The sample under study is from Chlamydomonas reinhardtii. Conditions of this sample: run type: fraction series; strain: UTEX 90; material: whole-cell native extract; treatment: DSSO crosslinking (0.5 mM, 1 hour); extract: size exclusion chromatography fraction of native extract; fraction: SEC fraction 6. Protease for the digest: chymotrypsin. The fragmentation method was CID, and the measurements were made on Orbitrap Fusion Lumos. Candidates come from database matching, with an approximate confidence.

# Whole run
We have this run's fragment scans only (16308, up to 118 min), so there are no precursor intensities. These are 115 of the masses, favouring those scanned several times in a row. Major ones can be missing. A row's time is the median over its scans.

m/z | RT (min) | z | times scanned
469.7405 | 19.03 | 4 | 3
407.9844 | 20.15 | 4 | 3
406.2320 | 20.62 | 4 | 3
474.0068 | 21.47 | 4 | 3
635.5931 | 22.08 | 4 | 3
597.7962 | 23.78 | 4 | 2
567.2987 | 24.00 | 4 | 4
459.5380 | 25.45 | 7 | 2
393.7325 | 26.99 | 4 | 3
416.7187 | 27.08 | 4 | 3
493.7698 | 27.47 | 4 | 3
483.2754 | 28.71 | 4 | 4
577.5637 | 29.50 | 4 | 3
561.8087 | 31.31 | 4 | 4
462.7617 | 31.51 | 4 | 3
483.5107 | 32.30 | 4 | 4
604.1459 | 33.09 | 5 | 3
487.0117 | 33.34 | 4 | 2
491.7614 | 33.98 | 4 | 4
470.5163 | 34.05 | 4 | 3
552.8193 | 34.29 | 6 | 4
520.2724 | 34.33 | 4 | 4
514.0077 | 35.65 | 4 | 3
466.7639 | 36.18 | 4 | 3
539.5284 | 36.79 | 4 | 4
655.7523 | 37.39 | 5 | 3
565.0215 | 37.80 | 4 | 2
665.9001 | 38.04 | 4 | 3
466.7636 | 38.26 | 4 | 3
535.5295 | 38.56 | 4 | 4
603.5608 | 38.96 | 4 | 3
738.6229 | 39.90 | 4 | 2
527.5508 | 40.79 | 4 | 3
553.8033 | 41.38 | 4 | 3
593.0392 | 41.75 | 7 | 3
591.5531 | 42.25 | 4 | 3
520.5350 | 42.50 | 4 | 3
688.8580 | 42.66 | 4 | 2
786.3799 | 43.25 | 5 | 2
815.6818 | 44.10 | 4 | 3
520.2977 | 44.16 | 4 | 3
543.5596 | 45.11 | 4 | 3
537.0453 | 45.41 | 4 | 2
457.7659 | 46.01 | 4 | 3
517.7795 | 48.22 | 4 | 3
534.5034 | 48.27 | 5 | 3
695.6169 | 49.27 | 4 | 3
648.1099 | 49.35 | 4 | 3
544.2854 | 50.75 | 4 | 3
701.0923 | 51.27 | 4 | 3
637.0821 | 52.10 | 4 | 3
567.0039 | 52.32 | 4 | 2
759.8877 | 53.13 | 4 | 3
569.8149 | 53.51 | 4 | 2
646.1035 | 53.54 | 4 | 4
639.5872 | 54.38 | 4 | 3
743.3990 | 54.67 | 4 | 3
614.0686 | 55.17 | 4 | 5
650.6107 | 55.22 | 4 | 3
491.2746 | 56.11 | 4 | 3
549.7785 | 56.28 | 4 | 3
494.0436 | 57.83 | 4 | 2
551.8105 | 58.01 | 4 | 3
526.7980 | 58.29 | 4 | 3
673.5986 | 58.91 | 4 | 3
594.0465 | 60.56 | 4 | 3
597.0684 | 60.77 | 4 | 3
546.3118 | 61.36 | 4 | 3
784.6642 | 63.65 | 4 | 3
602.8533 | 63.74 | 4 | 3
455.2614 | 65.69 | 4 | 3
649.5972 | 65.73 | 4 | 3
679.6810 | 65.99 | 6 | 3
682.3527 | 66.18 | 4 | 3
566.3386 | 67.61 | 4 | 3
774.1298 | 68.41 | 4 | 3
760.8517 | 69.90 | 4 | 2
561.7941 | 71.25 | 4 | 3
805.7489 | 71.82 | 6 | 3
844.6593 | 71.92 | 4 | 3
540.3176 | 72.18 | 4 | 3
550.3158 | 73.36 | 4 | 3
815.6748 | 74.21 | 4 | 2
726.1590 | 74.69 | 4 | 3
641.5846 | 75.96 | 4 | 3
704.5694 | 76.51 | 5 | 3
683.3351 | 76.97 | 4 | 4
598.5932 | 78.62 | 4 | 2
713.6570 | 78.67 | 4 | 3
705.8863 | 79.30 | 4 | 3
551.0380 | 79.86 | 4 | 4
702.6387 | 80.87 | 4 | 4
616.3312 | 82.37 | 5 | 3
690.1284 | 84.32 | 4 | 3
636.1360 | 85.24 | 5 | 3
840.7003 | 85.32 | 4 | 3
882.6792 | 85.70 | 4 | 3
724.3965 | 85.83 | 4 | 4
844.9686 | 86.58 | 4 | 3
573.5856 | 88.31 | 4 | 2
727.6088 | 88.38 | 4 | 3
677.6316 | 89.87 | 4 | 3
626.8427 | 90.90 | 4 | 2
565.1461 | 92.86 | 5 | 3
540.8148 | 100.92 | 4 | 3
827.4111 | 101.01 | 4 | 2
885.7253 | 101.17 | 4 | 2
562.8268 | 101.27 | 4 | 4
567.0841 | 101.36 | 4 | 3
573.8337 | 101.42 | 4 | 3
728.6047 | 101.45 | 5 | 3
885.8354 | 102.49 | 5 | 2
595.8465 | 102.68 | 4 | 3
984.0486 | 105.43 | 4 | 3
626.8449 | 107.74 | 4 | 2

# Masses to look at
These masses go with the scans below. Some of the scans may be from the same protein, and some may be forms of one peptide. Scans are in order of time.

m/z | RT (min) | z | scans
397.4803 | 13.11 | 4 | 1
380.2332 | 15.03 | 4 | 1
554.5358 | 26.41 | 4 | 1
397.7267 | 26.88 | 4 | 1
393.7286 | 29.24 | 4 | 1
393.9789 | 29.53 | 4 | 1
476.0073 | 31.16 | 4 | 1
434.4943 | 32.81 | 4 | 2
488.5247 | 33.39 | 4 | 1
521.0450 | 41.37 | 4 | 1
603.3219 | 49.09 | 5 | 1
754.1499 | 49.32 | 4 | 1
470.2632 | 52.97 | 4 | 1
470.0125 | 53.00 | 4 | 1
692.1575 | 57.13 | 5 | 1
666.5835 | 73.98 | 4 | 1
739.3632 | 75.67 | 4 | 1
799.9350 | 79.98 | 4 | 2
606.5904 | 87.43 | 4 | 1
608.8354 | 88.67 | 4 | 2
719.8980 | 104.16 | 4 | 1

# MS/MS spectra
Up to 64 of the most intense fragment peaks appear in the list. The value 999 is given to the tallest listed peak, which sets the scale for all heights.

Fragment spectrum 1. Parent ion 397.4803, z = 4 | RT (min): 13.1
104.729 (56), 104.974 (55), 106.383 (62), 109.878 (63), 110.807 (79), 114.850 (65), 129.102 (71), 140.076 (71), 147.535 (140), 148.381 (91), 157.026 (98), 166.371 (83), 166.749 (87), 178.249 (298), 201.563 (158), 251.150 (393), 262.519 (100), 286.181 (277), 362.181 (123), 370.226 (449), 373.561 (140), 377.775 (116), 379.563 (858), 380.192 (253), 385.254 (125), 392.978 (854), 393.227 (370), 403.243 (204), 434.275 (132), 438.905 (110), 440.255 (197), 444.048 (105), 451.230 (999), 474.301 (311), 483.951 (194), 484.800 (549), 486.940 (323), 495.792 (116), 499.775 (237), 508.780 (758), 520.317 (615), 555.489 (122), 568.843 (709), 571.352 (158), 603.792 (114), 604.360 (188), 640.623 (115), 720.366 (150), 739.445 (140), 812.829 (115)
Matched peaks: y1-H2O = 129.102, b2 = 251.150, y5²⁺ = 286.181, b3-H2O = 362.181, y7²⁺ = 370.226, y11³⁺ = 379.563, b3 = 380.192, y3-H2O = 385.254, precursor-H2O⁴⁺ = 392.978, precursor-NH3⁴⁺ = 393.227, y12³⁺ = 403.243, y8²⁺ = 434.275, b4 = 451.230, y4 = 474.301, y14³⁺ = 483.951, y9²⁺ = 484.800, b10-H2O²⁺ = 499.775, b10²⁺ = 508.780, y10²⁺ = 520.317, y11²⁺ = 568.843, y5 = 571.352, y12²⁺ = 604.360, b7 = 720.366, y7 = 739.445
Candidate sequences: {"HLEAPATKPAPAQKK": 0.99}
Protein: Ribosomal protein L19 (CHLRE_02g075700v5, A8IA18)

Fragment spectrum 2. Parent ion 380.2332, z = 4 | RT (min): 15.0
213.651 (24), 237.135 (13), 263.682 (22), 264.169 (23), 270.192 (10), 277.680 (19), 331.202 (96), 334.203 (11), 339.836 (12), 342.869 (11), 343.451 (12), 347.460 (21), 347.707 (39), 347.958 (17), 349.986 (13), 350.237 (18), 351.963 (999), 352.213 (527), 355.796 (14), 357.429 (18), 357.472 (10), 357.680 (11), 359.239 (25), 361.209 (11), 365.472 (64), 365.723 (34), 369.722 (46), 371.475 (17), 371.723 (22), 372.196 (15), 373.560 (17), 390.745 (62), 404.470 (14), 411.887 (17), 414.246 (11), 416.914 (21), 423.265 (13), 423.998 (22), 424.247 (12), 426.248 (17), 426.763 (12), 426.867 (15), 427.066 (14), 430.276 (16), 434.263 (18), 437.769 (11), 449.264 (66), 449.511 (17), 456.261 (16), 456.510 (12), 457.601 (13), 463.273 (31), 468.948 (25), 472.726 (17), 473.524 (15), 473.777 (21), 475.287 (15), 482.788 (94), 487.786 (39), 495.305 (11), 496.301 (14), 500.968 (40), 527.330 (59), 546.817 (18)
Matched peaks: b3²⁺ = 213.651, y5²⁺ = 264.169, b2 = 270.192, b4²⁺ = 277.680, b8³⁺ = 331.202, y12⁴⁺ = 351.963, y12⁴⁺ iso1 = 352.213, y3 = 359.239, b6-NH3²⁺ = 361.209, b6²⁺ = 369.722, y7²⁺ = 390.745, y11³⁺ = 416.914, y4 = 430.276, y8²⁺ = 434.263, y12³⁺ = 468.948, y9-H2O²⁺ = 473.777, y9²⁺ = 482.788, b8-NH3²⁺ = 487.786, b8²⁺ = 496.301, y5 = 527.330, y10²⁺ = 546.817
Candidate sequences: {"LRRQPSPRPAARL": 0.99}
Protein: Nucleoporin Nup133/Nup155-like N-terminal domain-containing protein (CHLRE_12g521750v5, A0A2K3D472)

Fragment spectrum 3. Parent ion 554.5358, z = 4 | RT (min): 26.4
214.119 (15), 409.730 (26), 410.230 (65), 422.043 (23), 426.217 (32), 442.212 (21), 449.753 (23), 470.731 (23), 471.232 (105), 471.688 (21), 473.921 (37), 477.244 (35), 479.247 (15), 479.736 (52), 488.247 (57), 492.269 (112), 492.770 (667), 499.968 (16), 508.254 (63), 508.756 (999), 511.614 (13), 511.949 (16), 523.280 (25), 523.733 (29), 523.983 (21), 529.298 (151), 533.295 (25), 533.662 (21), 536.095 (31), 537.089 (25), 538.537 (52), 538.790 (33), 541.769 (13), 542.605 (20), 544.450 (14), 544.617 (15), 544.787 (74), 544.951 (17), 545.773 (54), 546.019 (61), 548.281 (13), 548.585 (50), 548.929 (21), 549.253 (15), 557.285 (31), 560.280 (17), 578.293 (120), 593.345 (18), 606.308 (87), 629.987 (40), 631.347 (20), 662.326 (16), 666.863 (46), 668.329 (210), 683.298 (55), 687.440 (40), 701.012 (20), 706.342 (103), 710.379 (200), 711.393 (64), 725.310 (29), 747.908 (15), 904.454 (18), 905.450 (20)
Matched peaks: y12³⁺ = 473.921, y13³⁺ = 511.614, y13³⁺ iso1 = 511.949, precursor-CH4SO⁴⁺ = 538.537, precursor-CH4SO⁴⁺ iso1 = 538.790, y10²⁺ = 593.345, y11²⁺ = 666.863, b6 = 683.298, y12²⁺ = 710.379
Candidate sequences: {"PNEVNEISM(+15.99)ANSRQNVRKL": 0.60, "something unlisted": 0.40}
Protein: Ribosomal protein L19 (CHLRE_02g075700v5, A8IA18), if the peptide is right

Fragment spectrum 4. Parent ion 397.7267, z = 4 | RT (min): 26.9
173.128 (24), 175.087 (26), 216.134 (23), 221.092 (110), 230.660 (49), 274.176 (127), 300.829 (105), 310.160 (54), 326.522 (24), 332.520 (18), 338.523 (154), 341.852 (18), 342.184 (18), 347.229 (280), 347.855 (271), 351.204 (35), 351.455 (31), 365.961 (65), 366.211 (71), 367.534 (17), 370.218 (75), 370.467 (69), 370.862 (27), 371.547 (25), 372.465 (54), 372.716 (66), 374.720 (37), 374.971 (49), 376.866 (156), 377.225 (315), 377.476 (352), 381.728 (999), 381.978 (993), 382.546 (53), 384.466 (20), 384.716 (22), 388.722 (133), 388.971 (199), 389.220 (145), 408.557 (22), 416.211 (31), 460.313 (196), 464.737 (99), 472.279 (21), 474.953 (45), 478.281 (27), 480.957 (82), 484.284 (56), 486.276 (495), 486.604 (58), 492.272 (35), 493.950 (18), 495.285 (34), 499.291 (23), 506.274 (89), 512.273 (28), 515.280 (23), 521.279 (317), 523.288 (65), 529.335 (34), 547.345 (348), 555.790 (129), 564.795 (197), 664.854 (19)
Matched peaks: y4²⁺ = 230.660, y5²⁺ = 274.176, b8³⁺ = 310.160, y3 = 347.229, b9³⁺ = 347.855, b10³⁺ = 376.866, precursor-CH4SO⁴⁺ = 381.728, precursor-CH4SO⁴⁺ iso1 = 381.978, b7²⁺ = 416.211, y4 = 460.313, b8²⁺ = 464.737, y13³⁺ = 480.957, b9-H2O²⁺ = 512.273, b9²⁺ = 521.279, y5-H2O = 529.335, y5 = 547.345, b10-H2O²⁺ = 555.790, b10²⁺ = 564.795, b12²⁺ = 664.854
Candidate sequences: {"M(+15.99)SKTNRPPLSLSKL": 0.99}
Protein: Large ribosomal subunit protein uL15/eL18 domain-containing protein (CHLRE_12g512600v5, A8IKZ2)

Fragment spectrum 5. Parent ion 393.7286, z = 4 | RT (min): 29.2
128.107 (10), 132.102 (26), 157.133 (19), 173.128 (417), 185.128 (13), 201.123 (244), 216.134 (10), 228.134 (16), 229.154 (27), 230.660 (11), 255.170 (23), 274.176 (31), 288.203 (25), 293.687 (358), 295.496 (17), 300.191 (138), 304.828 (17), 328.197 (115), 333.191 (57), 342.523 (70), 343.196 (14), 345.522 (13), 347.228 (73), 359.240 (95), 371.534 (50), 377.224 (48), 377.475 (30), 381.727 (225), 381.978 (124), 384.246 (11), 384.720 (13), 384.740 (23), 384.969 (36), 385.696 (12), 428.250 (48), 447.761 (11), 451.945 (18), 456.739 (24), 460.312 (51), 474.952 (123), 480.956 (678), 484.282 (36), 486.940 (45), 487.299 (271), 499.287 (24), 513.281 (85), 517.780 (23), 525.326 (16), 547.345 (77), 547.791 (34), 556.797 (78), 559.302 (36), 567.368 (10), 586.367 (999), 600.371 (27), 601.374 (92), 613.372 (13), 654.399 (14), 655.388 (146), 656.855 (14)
Against scan 4, this peptide measures about 15.99 Da lighter. Recurring here: that scan's y3, y4, y4²⁺, y5, y5²⁺ and y13³⁺. Shifted by that mass, divided by the ion's charge: scan 4's b8²⁺ to 456.739, b8³⁺ to 304.828, b9²⁺ to 513.281, b9³⁺ to 342.523, b10²⁺ to 556.797.
Matched peaks: y1 = 132.102, y4²⁺ = 230.660, y5²⁺ = 274.176, b8³⁺ = 304.828, b9³⁺ = 342.523, y3 = 347.228, b10³⁺ = 371.534, y12³⁺ = 451.945, b8²⁺ = 456.739, y4 = 460.312, y13³⁺ = 480.956, b9²⁺ = 513.281, y5 = 547.345, b10-H2O²⁺ = 547.791, b10²⁺ = 556.797, y11²⁺ = 613.372, b12²⁺ = 656.855
Candidate sequences: {"MSKTNRPPLSLSKL": 0.99}
Protein: Large ribosomal subunit protein uL15/eL18 domain-containing protein (CHLRE_12g512600v5, A8IKZ2)

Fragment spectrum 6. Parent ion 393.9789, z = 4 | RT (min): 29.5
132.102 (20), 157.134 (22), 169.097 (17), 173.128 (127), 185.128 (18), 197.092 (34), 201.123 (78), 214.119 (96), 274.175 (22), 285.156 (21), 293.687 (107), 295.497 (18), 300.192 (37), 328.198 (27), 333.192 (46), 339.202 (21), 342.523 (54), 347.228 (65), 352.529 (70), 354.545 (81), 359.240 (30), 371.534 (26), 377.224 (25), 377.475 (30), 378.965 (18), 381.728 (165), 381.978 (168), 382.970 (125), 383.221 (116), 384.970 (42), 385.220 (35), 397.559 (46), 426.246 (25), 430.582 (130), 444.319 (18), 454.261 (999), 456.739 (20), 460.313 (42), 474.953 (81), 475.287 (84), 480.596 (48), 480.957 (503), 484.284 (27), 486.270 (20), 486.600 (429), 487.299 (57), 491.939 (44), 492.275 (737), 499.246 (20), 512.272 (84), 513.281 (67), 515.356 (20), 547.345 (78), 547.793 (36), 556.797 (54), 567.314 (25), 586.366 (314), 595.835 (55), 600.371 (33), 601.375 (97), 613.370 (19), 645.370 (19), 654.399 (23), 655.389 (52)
Matched peaks: y1 = 132.102, y5²⁺ = 274.175, b9³⁺ = 342.523, y3 = 347.228, b10³⁺ = 371.534, b8²⁺ = 456.739, y4 = 460.313, y13³⁺ = 480.957, b9²⁺ = 513.281, y5 = 547.345, b10-H2O²⁺ = 547.793, b10²⁺ = 556.797, y11²⁺ = 613.370
Candidate sequences: {"MSKTNRPPLSLSKL via the M+1 peak": 0.99}
Protein: Large ribosomal subunit protein uL15/eL18 domain-containing protein (CHLRE_12g512600v5, A8IKZ2)

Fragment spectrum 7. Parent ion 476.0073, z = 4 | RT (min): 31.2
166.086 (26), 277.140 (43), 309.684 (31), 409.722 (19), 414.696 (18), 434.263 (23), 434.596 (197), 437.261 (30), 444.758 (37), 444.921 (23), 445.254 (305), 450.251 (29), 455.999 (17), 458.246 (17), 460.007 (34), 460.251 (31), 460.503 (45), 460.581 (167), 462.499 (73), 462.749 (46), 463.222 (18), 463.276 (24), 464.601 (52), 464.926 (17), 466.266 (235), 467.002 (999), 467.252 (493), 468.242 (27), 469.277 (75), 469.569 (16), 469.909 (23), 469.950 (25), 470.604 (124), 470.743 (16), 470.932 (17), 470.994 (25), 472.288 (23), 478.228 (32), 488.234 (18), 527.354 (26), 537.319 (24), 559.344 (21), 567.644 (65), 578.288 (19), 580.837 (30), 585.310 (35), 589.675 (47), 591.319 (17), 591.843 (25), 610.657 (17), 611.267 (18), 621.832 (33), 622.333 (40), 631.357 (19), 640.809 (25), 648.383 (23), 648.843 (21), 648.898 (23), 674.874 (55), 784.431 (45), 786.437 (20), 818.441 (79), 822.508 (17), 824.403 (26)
Matched peaks: b5²⁺ = 277.140, b8²⁺ = 414.696, y8²⁺ = 437.261, y13³⁺ = 450.251, y10²⁺ = 537.319, y11²⁺ = 580.837, y12²⁺ = 631.357, y13²⁺ = 674.874
Candidate sequences: {"SHNLTSTSTVGAEVTRKL": 0.90}
Protein: Uncharacterized protein (CHLRE_05g241950v5, A8I528)

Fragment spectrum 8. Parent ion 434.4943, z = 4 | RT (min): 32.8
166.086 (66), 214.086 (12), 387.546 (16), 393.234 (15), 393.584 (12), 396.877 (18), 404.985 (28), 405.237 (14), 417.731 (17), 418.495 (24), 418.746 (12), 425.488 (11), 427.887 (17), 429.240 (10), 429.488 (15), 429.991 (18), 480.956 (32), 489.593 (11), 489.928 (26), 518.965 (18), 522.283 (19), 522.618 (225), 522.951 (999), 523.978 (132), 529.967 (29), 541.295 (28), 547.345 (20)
Relative to scan 4, this peptide measures about 147.07 Da heavier. The peaks in common include scan 4's y5 and y13³⁺. Shifted by that mass, divided by the ion's charge: that scan's b9³⁺ to 396.877 (b10³⁺ here).
Matched peaks: b10³⁺ = 396.877, precursor-CH4SO⁴⁺ = 418.495, precursor-CH4SO⁴⁺ iso1 = 418.746, precursor-H2O⁴⁺ = 429.991, y13³⁺ = 480.956, y14³⁺ = 529.967, y5 = 547.345
Candidate sequences: {"FM(+15.99)SKTNRPPLSLSKL": 0.60, "something unlisted": 0.40}
Protein: Large ribosomal subunit protein uL15/eL18 domain-containing protein (CHLRE_12g512600v5, A8IKZ2), if the peptide is right

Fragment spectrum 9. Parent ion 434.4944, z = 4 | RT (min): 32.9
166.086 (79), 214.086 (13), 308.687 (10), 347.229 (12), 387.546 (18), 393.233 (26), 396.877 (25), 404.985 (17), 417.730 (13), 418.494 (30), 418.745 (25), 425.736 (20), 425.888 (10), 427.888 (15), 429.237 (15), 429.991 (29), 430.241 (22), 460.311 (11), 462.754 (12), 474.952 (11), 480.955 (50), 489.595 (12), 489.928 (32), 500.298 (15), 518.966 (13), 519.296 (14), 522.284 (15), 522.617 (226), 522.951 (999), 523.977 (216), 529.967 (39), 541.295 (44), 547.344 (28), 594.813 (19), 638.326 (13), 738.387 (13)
Relative to scan 4, the neutral mass is about 147.07 Da heavier. Shared peaks include scan 4's y3, y4, y5 and y13³⁺. Moved by the same mass, divided by the ion's charge: scan 4's b9²⁺ to 594.813 (b10²⁺ here), b9³⁺ to 396.877 (b10³⁺ here), b10²⁺ to 638.326 (b11²⁺ here), b10³⁺ to 425.888 (b11³⁺ here), b12²⁺ to 738.387 (b13²⁺ here).
Matched peaks: y3 = 347.229, b10³⁺ = 396.877, precursor-CH4SO⁴⁺ = 418.494, precursor-CH4SO⁴⁺ iso1 = 418.745, b11³⁺ = 425.888, precursor-H2O⁴⁺ = 429.991, precursor-NH3⁴⁺ = 430.241, y4 = 460.311, y13³⁺ = 480.955, y14³⁺ = 529.967, y5 = 547.344, b10²⁺ = 594.813, b11²⁺ = 638.326, b13²⁺ = 738.387
Candidate sequences: {"FM(+15.99)SKTNRPPLSLSKL": 0.90}
Protein: Large ribosomal subunit protein uL15/eL18 domain-containing protein (CHLRE_12g512600v5, A8IKZ2)

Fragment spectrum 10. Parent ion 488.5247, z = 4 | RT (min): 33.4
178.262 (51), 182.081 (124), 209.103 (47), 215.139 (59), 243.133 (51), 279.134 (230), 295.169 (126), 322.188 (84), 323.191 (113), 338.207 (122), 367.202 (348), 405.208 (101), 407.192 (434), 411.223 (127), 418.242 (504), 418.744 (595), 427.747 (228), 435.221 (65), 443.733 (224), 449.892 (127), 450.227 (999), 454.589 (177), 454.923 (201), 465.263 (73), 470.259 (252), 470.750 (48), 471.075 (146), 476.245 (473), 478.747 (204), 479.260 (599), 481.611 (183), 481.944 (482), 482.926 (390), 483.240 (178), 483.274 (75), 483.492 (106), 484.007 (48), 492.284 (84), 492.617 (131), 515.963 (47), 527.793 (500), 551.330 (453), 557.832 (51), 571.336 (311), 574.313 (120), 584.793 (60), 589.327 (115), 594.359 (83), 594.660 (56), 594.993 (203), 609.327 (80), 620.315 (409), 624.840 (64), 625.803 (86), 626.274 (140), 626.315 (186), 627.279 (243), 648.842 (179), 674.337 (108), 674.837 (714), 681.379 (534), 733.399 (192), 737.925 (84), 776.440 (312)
Matched peaks: y5²⁺ = 295.169, y3 = 405.208, y8-H2O²⁺ = 443.733, b12³⁺ = 454.589, b12³⁺ iso1 = 454.923, y4 = 476.245, b13³⁺ = 492.284, b13³⁺ iso1 = 492.617, b14³⁺ = 515.963, y5 = 589.327, b11²⁺ = 624.840, b12²⁺ = 681.379, b13²⁺ = 737.925
Candidate sequences: {"TTRNKGKLFSDIIAERT via the M+1 peak": 0.80, "something unlisted": 0.20}
Protein: Complex III subunit 9 (CHLRE_11g468950v5, A8JC51), if the peptide is right

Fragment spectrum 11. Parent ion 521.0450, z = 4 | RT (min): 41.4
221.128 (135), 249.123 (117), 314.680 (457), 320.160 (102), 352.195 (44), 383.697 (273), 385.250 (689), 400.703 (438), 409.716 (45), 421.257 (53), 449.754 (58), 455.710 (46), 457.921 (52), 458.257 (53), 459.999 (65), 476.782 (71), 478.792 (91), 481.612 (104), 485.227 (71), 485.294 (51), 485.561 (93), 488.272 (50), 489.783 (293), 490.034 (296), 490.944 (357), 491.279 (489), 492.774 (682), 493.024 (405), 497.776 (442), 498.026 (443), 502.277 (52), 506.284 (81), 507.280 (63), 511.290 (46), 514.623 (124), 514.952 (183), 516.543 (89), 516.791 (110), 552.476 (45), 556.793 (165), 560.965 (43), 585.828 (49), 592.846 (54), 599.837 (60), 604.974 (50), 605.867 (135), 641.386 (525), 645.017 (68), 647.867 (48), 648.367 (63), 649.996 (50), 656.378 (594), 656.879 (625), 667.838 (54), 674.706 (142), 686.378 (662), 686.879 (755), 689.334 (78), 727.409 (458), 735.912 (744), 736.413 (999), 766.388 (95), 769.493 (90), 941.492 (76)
Matched peaks: b5²⁺ = 314.680, b7²⁺ = 400.703, y8-NH3²⁺ = 476.782, y8²⁺ = 485.294, precursor-H2O⁴⁺ = 516.543, precursor-NH3⁴⁺ = 516.791, b11²⁺ = 556.793, b16³⁺ = 560.965, y11²⁺ = 605.867, y12²⁺ = 641.386, y14²⁺ = 727.409
Candidate sequences: {"RSRLDGDAGLAPSVRERLL": 0.90}
Protein: Peptidase M11 gametolysin domain-containing protein (CHLRE_05g232600v5, A0A2K3DRV8)

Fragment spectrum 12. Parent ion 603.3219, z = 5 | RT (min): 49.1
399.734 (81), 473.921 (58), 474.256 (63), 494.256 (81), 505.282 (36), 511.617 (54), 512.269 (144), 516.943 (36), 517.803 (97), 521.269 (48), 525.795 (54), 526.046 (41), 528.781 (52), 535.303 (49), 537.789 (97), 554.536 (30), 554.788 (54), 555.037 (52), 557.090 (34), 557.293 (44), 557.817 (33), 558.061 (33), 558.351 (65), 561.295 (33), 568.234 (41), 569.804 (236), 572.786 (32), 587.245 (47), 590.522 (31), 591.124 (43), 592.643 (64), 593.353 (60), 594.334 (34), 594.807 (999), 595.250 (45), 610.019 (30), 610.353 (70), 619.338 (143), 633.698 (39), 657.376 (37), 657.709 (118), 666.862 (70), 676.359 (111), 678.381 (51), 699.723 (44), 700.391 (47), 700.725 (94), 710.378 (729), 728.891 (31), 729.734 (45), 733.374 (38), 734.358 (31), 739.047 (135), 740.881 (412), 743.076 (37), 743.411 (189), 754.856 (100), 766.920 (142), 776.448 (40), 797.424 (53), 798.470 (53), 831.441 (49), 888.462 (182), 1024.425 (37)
Matched peaks: b6²⁺ = 399.734, y12³⁺ = 473.921, y12³⁺ iso1 = 474.256, b12³⁺ = 494.256, b8²⁺ = 505.282, y13³⁺ = 511.617, b9-NH3²⁺ = 561.295, b9²⁺ = 569.804, precursor-CH4SO⁵⁺ = 590.522, y15³⁺ = 592.643, b10²⁺ = 619.338, y11²⁺ = 666.862, b11²⁺ = 676.359, y12-CH4SO²⁺ = 678.381, y12²⁺ = 710.378, y19³⁺ = 739.047, b12²⁺ = 740.881, y13²⁺ = 766.920, b13²⁺ = 797.424, y14²⁺ = 831.441, y15²⁺ = 888.462
Candidate sequences: {"RKVWLDPNEVNEISM(+15.99)ANSRQNVRKL": 0.90}
Protein: Ribosomal protein L19 (CHLRE_02g075700v5, A8IA18)

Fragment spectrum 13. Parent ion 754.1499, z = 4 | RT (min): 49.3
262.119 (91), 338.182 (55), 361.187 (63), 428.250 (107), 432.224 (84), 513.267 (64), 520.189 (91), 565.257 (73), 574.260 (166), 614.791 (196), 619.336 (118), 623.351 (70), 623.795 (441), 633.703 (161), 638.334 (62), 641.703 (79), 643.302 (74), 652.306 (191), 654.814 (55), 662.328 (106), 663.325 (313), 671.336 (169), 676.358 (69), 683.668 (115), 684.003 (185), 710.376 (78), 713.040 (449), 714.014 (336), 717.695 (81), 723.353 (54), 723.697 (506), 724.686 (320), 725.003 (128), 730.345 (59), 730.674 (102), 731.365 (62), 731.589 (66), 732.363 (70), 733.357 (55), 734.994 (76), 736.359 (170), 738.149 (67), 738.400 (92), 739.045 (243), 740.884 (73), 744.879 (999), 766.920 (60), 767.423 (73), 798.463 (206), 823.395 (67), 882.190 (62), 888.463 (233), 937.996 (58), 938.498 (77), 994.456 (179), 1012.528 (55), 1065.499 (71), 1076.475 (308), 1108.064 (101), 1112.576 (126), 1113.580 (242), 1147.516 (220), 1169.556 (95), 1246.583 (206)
Matched peaks: b10²⁺ = 619.336, b11²⁺ = 676.358, y12²⁺ = 710.376, b12-NH3²⁺ = 732.363, y19³⁺ = 739.045, b12²⁺ = 740.884, y13²⁺ = 766.920, y13²⁺ iso1 = 767.423, b6 = 798.463, y15²⁺ = 888.463, y16²⁺ = 937.996, y16²⁺ iso1 = 938.498, y19²⁺ = 1108.064
Candidate sequences: {"RKVWLDPNEVNEISM(+15.99)ANSRQNVRKL via the M+1 peak": 0.90}
Protein: Ribosomal protein L19 (CHLRE_02g075700v5, A8IA18)

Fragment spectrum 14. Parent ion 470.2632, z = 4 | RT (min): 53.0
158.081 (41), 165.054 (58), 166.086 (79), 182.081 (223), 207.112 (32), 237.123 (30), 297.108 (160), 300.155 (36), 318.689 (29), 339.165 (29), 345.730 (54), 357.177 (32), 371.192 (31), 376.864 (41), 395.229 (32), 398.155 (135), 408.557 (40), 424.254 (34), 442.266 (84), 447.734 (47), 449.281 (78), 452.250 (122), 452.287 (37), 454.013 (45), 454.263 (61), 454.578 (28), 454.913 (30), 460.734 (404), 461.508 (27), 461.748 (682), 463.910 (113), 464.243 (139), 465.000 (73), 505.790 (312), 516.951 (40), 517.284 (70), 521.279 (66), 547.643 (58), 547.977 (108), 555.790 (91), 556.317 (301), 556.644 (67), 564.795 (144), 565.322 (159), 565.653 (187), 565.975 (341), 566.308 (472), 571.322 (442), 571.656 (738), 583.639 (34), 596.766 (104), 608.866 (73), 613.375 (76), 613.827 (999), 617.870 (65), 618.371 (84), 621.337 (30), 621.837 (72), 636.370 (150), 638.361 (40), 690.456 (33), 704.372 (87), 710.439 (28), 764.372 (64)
Matched peaks: y1 = 166.086, y2 = 237.123, y6²⁺ = 318.689, b10³⁺ = 376.864, precursor-CH4SO⁴⁺ = 454.013, precursor-CH4SO⁴⁺ iso1 = 454.263, b9²⁺ = 521.279, b15³⁺ = 547.643, b15³⁺ iso1 = 547.977, b10-H2O²⁺ = 555.790, b10²⁺ = 564.795, b16³⁺ = 571.322, b16³⁺ iso1 = 571.656, b11²⁺ = 621.337, b11²⁺ iso1 = 621.837, y6 = 636.370
Candidate sequences: {"M(+15.99)SKTNRPPLSLSKLAAF via the M+1 peak": 0.80, "something unlisted": 0.20}
Protein: Large ribosomal subunit protein uL15/eL18 domain-containing protein (CHLRE_12g512600v5, A8IKZ2), if the peptide is right

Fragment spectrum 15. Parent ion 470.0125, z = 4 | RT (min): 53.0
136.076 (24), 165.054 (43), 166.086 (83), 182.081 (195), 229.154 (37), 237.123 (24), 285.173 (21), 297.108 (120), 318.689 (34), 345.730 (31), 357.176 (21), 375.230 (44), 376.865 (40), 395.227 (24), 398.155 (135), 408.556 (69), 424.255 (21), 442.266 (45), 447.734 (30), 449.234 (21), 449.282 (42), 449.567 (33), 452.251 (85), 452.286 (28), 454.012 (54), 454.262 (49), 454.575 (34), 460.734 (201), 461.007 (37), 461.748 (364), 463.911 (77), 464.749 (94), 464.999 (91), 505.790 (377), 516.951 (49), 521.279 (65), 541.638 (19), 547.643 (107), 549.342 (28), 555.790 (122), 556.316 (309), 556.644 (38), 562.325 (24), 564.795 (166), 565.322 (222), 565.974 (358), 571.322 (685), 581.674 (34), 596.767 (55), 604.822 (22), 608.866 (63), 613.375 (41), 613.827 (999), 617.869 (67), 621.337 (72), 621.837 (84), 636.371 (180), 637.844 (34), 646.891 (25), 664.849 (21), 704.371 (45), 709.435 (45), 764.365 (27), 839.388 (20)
Compared with scan 4, this peptide measures about 289.14 Da heavier. Shared peaks include scan 4's b9²⁺, b10²⁺, b10³⁺ and b12²⁺. Moved by the same mass, divided by the ion's charge: scan 4's y3 to 636.371 (y6 here), y4²⁺ to 375.230 (y7²⁺ here).
Matched peaks: y1 = 166.086, y2 = 237.123, y6²⁺ = 318.689, y7²⁺ = 375.230, b10³⁺ = 376.865, PPLS internal = 395.227, precursor-CH4SO⁴⁺ = 454.012, precursor-CH4SO⁴⁺ iso1 = 454.262, b9²⁺ = 521.279, b15³⁺ = 547.643, y5 = 549.342, b10-H2O²⁺ = 555.790, b10²⁺ = 564.795, b16³⁺ = 571.322, b11²⁺ = 621.337, b11²⁺ iso1 = 621.837, y6 = 636.371, b12²⁺ = 664.849
Candidate sequences: {"M(+15.99)SKTNRPPLSLSKLAAF": 0.90}
Protein: Large ribosomal subunit protein uL15/eL18 domain-containing protein (CHLRE_12g512600v5, A8IKZ2)

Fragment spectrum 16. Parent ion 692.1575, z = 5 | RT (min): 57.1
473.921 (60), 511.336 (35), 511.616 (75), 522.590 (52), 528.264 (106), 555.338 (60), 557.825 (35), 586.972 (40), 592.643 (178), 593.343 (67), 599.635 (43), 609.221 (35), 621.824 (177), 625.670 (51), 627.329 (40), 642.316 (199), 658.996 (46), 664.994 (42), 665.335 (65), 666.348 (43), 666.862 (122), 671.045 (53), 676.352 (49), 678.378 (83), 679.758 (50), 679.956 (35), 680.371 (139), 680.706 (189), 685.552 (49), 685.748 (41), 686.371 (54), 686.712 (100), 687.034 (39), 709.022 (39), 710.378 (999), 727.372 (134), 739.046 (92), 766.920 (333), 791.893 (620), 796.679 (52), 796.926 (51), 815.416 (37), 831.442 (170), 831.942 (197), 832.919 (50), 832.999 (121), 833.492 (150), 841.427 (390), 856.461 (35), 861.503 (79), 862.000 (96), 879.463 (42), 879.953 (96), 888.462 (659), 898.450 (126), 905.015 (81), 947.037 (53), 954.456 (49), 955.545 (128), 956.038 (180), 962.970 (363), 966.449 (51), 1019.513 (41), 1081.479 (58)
Against scan 12, the neutral mass is about 444.18 Da heavier. Shared peaks include scan 12's y12²⁺, y12³⁺, y13²⁺, y13³⁺, y14²⁺, y15²⁺, y15³⁺ and y19³⁺. Moved by the same mass, divided by the ion's charge: that scan's b6²⁺ to 621.824 (b10²⁺ here), b8²⁺ to 727.372 (b12²⁺ here), b9²⁺ to 791.893 (b13²⁺ here), b10²⁺ to 841.427 (b14²⁺ here), b11²⁺ to 898.450 (b15²⁺ here).
Matched peaks: y12³⁺ = 473.921, y13³⁺ = 511.616, b13³⁺ = 528.264, y9²⁺ = 557.825, y15³⁺ = 592.643, y10²⁺ = 593.343, b10²⁺ = 621.824, y16³⁺ = 625.670, b16³⁺ = 642.316, y11²⁺ = 666.862, y12-CH4SO²⁺ = 678.378, b18³⁺ = 709.022, y12²⁺ = 710.378, b12²⁺ = 727.372, y19³⁺ = 739.046, y13²⁺ = 766.920, b13²⁺ = 791.893, y14²⁺ = 831.442, y14²⁺ iso1 = 831.942, b14-NH3²⁺ = 832.919, b14²⁺ = 841.427, y15-CH4SO²⁺ = 856.461, y15-H2O²⁺ = 879.463, y15-NH3²⁺ = 879.953, y15²⁺ = 888.462, b15²⁺ = 898.450, b16-NH3²⁺ = 954.456, b16²⁺ = 962.970, b17²⁺ = 1019.513
Candidate sequences: {"NC(+57.02)GLRKVWLDPNEVNEISM(+15.99)ANSRQNVRKL": 0.90}
Protein: Ribosomal protein L19 (CHLRE_02g075700v5, A8IA18)

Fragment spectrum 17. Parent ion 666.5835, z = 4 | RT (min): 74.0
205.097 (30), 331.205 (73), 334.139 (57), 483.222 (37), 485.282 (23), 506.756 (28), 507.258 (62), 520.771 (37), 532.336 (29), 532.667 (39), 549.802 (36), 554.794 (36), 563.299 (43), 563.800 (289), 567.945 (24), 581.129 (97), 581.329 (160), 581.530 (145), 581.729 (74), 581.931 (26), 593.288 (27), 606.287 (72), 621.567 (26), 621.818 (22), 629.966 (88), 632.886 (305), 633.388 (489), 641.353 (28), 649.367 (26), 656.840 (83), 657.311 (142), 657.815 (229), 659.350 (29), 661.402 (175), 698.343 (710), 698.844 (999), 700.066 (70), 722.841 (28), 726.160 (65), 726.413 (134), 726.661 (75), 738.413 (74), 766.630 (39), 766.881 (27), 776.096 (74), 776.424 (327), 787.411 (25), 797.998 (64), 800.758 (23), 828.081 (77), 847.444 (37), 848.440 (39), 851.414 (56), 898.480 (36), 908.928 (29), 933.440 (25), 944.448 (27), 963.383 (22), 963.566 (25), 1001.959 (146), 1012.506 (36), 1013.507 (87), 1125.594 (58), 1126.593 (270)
Matched peaks: y5²⁺ = 331.205, b10²⁺ = 520.771, b15³⁺ = 567.945, b16³⁺ = 606.287, b17³⁺ = 629.966, y5 = 661.402, b13²⁺ = 722.841, y6 = 776.424, b22³⁺ = 828.081, b15²⁺ = 851.414, b16²⁺ = 908.928, b17²⁺ = 944.448, b18²⁺ = 1001.959
Candidate sequences: {"GREEAAEALIEQM(+15.99)TRDADPIIRY": 0.90}
Protein: 26S proteasome non-ATPase regulatory subunit 1 homolog (CHLRE_17g727950v5, A0A2K3CQS9)

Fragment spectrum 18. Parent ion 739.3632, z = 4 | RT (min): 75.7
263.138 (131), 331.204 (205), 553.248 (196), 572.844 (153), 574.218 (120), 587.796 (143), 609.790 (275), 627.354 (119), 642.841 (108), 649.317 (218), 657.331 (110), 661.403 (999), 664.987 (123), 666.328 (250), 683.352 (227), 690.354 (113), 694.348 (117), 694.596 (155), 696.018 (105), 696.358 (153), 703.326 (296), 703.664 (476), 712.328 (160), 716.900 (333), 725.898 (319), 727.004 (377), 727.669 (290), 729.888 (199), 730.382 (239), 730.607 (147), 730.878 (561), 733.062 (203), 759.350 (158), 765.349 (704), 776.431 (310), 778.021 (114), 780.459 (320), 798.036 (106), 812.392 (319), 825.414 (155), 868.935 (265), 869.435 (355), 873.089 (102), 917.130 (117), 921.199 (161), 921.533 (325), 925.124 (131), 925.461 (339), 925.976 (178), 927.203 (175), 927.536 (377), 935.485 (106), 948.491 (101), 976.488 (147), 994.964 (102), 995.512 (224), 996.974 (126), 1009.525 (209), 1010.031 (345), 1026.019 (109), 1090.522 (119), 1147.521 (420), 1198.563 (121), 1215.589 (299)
Against scan 17, this peptide measures about 291.12 Da heavier. Shared peaks include that scan's y5, y5²⁺ and y6. Shifted by that mass, divided by the ion's charge: that scan's b10²⁺ to 666.328 (b12²⁺ here), b15²⁺ to 996.974 (b17²⁺ here), b15³⁺ to 664.987 (b17³⁺ here), b16³⁺ to 703.326 (b18³⁺ here), b17³⁺ to 727.004 (b19³⁺ here).
Matched peaks: y5²⁺ = 331.204, b10²⁺ = 553.248, b11²⁺ = 609.790, b12-H2O²⁺ = 657.331, y5 = 661.403, b17³⁺ = 664.987, b12²⁺ = 666.328, b18³⁺ = 703.326, b18³⁺ iso1 = 703.664, b19³⁺ = 727.004, b20³⁺ = 765.349, y6 = 776.431, y13²⁺ = 812.392, y14²⁺ = 868.935, y22³⁺ = 869.435, b23³⁺ = 873.089, b24³⁺ = 925.124, b24³⁺ iso1 = 925.461, b17²⁺ = 996.974, b20²⁺ = 1147.521
Candidate sequences: {"QYGREEAAEALIEQM(+15.99)TRDADPIIRY": 0.90}
Protein: 26S proteasome non-ATPase regulatory subunit 1 homolog (CHLRE_17g727950v5, A0A2K3CQS9)

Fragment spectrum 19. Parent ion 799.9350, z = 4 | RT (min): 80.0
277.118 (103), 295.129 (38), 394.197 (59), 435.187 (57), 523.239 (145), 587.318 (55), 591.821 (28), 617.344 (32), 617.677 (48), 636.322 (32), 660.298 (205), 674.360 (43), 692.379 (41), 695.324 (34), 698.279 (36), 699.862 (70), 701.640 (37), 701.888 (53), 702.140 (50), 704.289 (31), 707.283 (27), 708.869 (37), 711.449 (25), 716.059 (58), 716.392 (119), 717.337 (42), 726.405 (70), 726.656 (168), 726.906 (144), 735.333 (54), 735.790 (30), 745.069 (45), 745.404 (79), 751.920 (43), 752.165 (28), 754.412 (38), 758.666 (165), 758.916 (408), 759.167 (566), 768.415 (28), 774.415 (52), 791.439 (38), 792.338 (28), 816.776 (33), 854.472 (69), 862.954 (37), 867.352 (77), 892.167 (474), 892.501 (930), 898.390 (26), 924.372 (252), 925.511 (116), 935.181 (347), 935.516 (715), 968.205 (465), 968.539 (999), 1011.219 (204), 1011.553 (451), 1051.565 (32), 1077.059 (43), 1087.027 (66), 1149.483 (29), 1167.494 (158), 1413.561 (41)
Matched peaks: y2-H2O = 277.118, y2 = 295.129, y3 = 394.197, y4 = 523.239, b17³⁺ = 617.344, b17³⁺ iso1 = 617.677, y5 = 636.322, y13²⁺ = 674.360, b20³⁺ = 692.379, b21³⁺ = 716.059, b21³⁺ iso1 = 716.392, b22³⁺ = 745.069, b22³⁺ iso1 = 745.404, b24³⁺ = 816.776, b25³⁺ = 854.472, b26³⁺ = 892.167, b26³⁺ iso1 = 892.501, b17²⁺ = 925.511, b27³⁺ = 935.181, b27³⁺ iso1 = 935.516, b28³⁺ = 968.205, b28³⁺ iso1 = 968.539, b29³⁺ = 1011.219, b29³⁺ iso1 = 1011.553, y9 = 1051.565
Candidate sequences: {"IDIRAIREKEASGVPDVPGAASSKLLEVEF": 0.90}
Protein: Calcium sensing receptor (CaS, Q75T33)

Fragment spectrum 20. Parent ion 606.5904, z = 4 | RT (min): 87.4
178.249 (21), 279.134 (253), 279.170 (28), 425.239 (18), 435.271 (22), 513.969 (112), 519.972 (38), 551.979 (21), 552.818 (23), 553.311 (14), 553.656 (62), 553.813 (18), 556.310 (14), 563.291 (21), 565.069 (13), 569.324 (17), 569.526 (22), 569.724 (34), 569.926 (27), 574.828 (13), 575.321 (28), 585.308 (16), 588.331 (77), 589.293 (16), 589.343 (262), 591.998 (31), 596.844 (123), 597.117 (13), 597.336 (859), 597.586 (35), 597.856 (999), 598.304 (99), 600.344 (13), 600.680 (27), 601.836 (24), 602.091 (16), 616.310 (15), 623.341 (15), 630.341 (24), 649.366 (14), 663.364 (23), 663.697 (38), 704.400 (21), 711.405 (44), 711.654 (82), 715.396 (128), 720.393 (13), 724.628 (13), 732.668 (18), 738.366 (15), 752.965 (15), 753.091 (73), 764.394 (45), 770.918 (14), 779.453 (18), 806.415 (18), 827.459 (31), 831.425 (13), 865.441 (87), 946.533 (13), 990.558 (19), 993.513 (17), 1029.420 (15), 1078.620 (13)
Matched peaks: y2 = 279.170, y3 = 435.271, b15³⁺ = 519.972, b16³⁺ = 553.656, b17³⁺ = 591.998, precursor-H2O⁴⁺ = 601.836, precursor-H2O⁴⁺ iso1 = 602.091, b18³⁺ = 630.341, y5 = 649.366, b19³⁺ = 663.364, b19³⁺ iso1 = 663.697, b20³⁺ = 715.396, b21³⁺ = 753.091, y6 = 764.394, b15²⁺ = 779.453, y7 = 865.441
Candidate sequences: {"M(+15.99)KGKESKVAVIVATVTDDVRLF via the M+1 peak": 0.90}
Protein: Large ribosomal subunit protein uL15/eL18 domain-containing protein (CHLRE_12g512600v5, A8IKZ2)

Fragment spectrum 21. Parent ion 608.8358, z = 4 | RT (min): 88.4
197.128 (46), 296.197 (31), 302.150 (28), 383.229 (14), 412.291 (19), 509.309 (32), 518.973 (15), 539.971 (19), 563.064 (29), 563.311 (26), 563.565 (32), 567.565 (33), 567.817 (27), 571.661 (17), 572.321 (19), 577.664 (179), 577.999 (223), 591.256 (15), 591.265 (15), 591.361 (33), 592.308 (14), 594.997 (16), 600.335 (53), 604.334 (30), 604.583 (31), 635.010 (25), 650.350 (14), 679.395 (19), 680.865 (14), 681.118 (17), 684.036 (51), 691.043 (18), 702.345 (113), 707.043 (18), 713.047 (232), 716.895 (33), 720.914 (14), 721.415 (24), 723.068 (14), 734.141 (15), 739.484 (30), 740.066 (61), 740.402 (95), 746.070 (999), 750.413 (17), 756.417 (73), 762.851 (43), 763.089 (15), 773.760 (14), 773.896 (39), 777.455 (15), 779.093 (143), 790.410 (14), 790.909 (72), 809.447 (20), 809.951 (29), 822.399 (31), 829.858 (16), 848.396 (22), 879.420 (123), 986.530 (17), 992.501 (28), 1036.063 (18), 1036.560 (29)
Matched peaks: b2 = 197.128, b3 = 296.197, b4 = 383.229, KGLL internal = 412.291, y17³⁺ = 539.971, y18³⁺ = 577.664, y18³⁺ iso1 = 577.999, b19³⁺ = 594.997, precursor-H2O⁴⁺ = 604.334, precursor-NH3⁴⁺ = 604.583, y20³⁺ = 635.010, y6 = 650.350, y21³⁺ = 684.036, b7 = 702.345, y22³⁺ = 713.047, y15²⁺ = 716.895, b15²⁺ = 720.914, y23³⁺ = 746.070, b24³⁺ = 756.417, b16²⁺ = 777.455, y24³⁺ = 779.093, y17²⁺ = 809.447, y17²⁺ iso1 = 809.951, y8 = 822.399, y9 = 879.420, y10 = 992.501
Candidate sequences: {"PVVSFGDIGKAAKGLLGGDKPTGTF": 0.99}
Protein: Uncharacterized protein (CHLRE_05g241950v5, A8I528)

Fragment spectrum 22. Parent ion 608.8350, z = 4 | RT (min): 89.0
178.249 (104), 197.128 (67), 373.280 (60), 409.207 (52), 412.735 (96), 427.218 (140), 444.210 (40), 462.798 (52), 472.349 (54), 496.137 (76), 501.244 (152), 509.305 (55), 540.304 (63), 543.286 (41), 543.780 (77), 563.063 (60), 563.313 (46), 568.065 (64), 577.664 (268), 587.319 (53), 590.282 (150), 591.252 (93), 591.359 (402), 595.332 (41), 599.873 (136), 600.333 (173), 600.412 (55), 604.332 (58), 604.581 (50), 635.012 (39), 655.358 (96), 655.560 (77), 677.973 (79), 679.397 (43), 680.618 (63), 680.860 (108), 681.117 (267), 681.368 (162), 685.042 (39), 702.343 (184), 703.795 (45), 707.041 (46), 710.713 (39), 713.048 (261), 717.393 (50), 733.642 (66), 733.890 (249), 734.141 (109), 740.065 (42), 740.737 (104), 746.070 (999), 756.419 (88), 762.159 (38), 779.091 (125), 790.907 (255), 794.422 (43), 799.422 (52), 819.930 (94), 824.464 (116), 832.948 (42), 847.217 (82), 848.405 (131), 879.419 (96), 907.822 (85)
Same precursor as scan 21. Shared peaks include that scan's b7, b24³⁺, y9, y18³⁺, y20³⁺, y22³⁺, y23³⁺ and y24³⁺.
Matched peaks: b2 = 197.128, y18³⁺ = 577.664, b6 = 587.319, precursor-H2O⁴⁺ = 604.332, precursor-NH3⁴⁺ = 604.581, y20³⁺ = 635.012, y14²⁺ = 681.368, b7 = 702.343, y22³⁺ = 713.048, y23³⁺ = 746.070, b24³⁺ = 756.419, y24³⁺ = 779.091, y9 = 879.419
Candidate sequences: {"PVVSFGDIGKAAKGLLGGDKPTGTF": 0.90}
Protein: Uncharacterized protein (CHLRE_05g241950v5, A8I528)

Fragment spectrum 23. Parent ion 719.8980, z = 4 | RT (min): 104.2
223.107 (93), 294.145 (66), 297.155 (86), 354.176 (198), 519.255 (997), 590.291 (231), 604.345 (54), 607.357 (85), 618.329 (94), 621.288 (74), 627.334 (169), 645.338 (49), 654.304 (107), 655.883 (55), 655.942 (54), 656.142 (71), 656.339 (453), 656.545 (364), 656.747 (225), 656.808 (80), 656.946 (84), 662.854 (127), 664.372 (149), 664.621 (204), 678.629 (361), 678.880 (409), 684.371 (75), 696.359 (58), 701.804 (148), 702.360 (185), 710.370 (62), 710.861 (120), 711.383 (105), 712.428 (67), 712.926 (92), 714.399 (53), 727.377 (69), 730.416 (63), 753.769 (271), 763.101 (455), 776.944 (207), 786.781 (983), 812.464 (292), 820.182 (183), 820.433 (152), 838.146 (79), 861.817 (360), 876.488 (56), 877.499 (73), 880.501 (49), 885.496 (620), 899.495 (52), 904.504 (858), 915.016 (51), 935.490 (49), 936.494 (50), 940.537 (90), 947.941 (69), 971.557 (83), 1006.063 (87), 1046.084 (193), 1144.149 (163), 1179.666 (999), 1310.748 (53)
Matched peaks: y2 = 223.107, y3 = 294.145, APGA internal = 297.155, PGAAG internal = 354.176, y6 = 519.255, y7 = 590.291, y14²⁺ = 627.334, b12²⁺ = 655.883, y15²⁺ = 662.854, b13²⁺ = 712.428, b13²⁺ iso1 = 712.926, y16²⁺ = 727.377, b22³⁺ = 763.101, b14²⁺ = 776.944, b23³⁺ = 786.781, b15²⁺ = 812.464, b25³⁺ = 838.146, b26³⁺ = 861.817, b17²⁺ = 876.488, b27³⁺ = 885.496, b28³⁺ = 904.504, b9 = 940.537, b20²⁺ = 1046.084, b22²⁺ = 1144.149, b23²⁺ = 1179.666, b12 = 1310.748
Candidate sequences: {"LLADVVVTELKEIEAGAKPNPVAPGAAGF": 0.90}
Protein: RuBisCO large subunit-binding protein subunit beta-1 (Q42693)

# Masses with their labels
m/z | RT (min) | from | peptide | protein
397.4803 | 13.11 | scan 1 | HLEAPATKPAPAQKK | Ribosomal protein L19 (A8IA18)
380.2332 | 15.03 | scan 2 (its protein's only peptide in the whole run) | LRRQPSPRPAARL | Nucleoporin Nup133/Nup155-like N-terminal domain-containing protein (A0A2K3D472) (rests on one peptide)
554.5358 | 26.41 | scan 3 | PNEVNEISM(+15.99)ANSRQNVRKL (uncertain) | Ribosomal protein L19 (A8IA18), if the peptide is right
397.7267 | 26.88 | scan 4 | M(+15.99)SKTNRPPLSLSKL | Large ribosomal subunit protein uL15/eL18 domain-containing protein (A8IKZ2)
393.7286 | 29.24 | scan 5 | MSKTNRPPLSLSKL | Large ribosomal subunit protein uL15/eL18 domain-containing protein (A8IKZ2)
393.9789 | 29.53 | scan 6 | MSKTNRPPLSLSKL via the M+1 peak | Large ribosomal subunit protein uL15/eL18 domain-containing protein (A8IKZ2)
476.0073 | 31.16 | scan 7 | SHNLTSTSTVGAEVTRKL | Uncharacterized protein (A8I528)
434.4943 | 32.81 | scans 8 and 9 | FM(+15.99)SKTNRPPLSLSKL | Large ribosomal subunit protein uL15/eL18 domain-containing protein (A8IKZ2)
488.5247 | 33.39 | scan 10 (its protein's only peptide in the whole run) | TTRNKGKLFSDIIAERT via the M+1 peak (uncertain) | Complex III subunit 9 (A8JC51), if the peptide is right (rests on one peptide)
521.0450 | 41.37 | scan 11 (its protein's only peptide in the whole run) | RSRLDGDAGLAPSVRERLL | Peptidase M11 gametolysin domain-containing protein (A0A2K3DRV8) (rests on one peptide)
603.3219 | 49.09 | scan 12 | RKVWLDPNEVNEISM(+15.99)ANSRQNVRKL | Ribosomal protein L19 (A8IA18)
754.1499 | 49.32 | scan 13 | RKVWLDPNEVNEISM(+15.99)ANSRQNVRKL via the M+1 peak | Ribosomal protein L19 (A8IA18)
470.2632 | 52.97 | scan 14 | M(+15.99)SKTNRPPLSLSKLAAF via the M+1 peak (uncertain) | Large ribosomal subunit protein uL15/eL18 domain-containing protein (A8IKZ2), if the peptide is right
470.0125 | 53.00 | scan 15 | M(+15.99)SKTNRPPLSLSKLAAF | Large ribosomal subunit protein uL15/eL18 domain-containing protein (A8IKZ2)
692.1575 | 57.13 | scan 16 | NC(+57.02)GLRKVWLDPNEVNEISM(+15.99)ANSRQNVRKL | Ribosomal protein L19 (A8IA18)
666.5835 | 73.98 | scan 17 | GREEAAEALIEQM(+15.99)TRDADPIIRY | 26S proteasome non-ATPase regulatory subunit 1 homolog (A0A2K3CQS9)
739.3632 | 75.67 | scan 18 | QYGREEAAEALIEQM(+15.99)TRDADPIIRY | 26S proteasome non-ATPase regulatory subunit 1 homolog (A0A2K3CQS9)
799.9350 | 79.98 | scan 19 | IDIRAIREKEASGVPDVPGAASSKLLEVEF | CaS
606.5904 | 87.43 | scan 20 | M(+15.99)KGKESKVAVIVATVTDDVRLF via the M+1 peak | Large ribosomal subunit protein uL15/eL18 domain-containing protein (A8IKZ2)
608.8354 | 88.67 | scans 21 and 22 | PVVSFGDIGKAAKGLLGGDKPTGTF | Uncharacterized protein (A8I528)
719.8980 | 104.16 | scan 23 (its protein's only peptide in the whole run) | LLADVVVTELKEIEAGAKPNPVAPGAAGF | RuBisCO large subunit-binding protein subunit beta-1 (Q42693) (rests on one peptide)

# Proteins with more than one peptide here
- Scans 1, 12, 13 and 16: 3 peptides of Ribosomal protein L19 (CHLRE_02g075700v5, A8IA18). These scans cover residues 16-44 and 186-200 of its 200 residues. Scan 3 may belong here too.
- Scans 4, 5, 6, 9, 15 and 20: 4 peptides of Large ribosomal subunit protein uL15/eL18 domain-containing protein (CHLRE_12g512600v5, A8IKZ2). These scans cover residues 53-92 of its 187 residues. Scans 8 and 14 may belong here too.
- Scans 7, 21 and 22: 2 peptides of Uncharacterized protein (CHLRE_05g241950v5, A8I528). These scans cover residues 2-26 and 190-207 of its 276 residues.
- Scans 17 and 18: 2 peptides of 26S proteasome non-ATPase regulatory subunit 1 homolog (CHLRE_17g727950v5, A0A2K3CQS9). These scans cover residues 572-596 of its 1034 residues.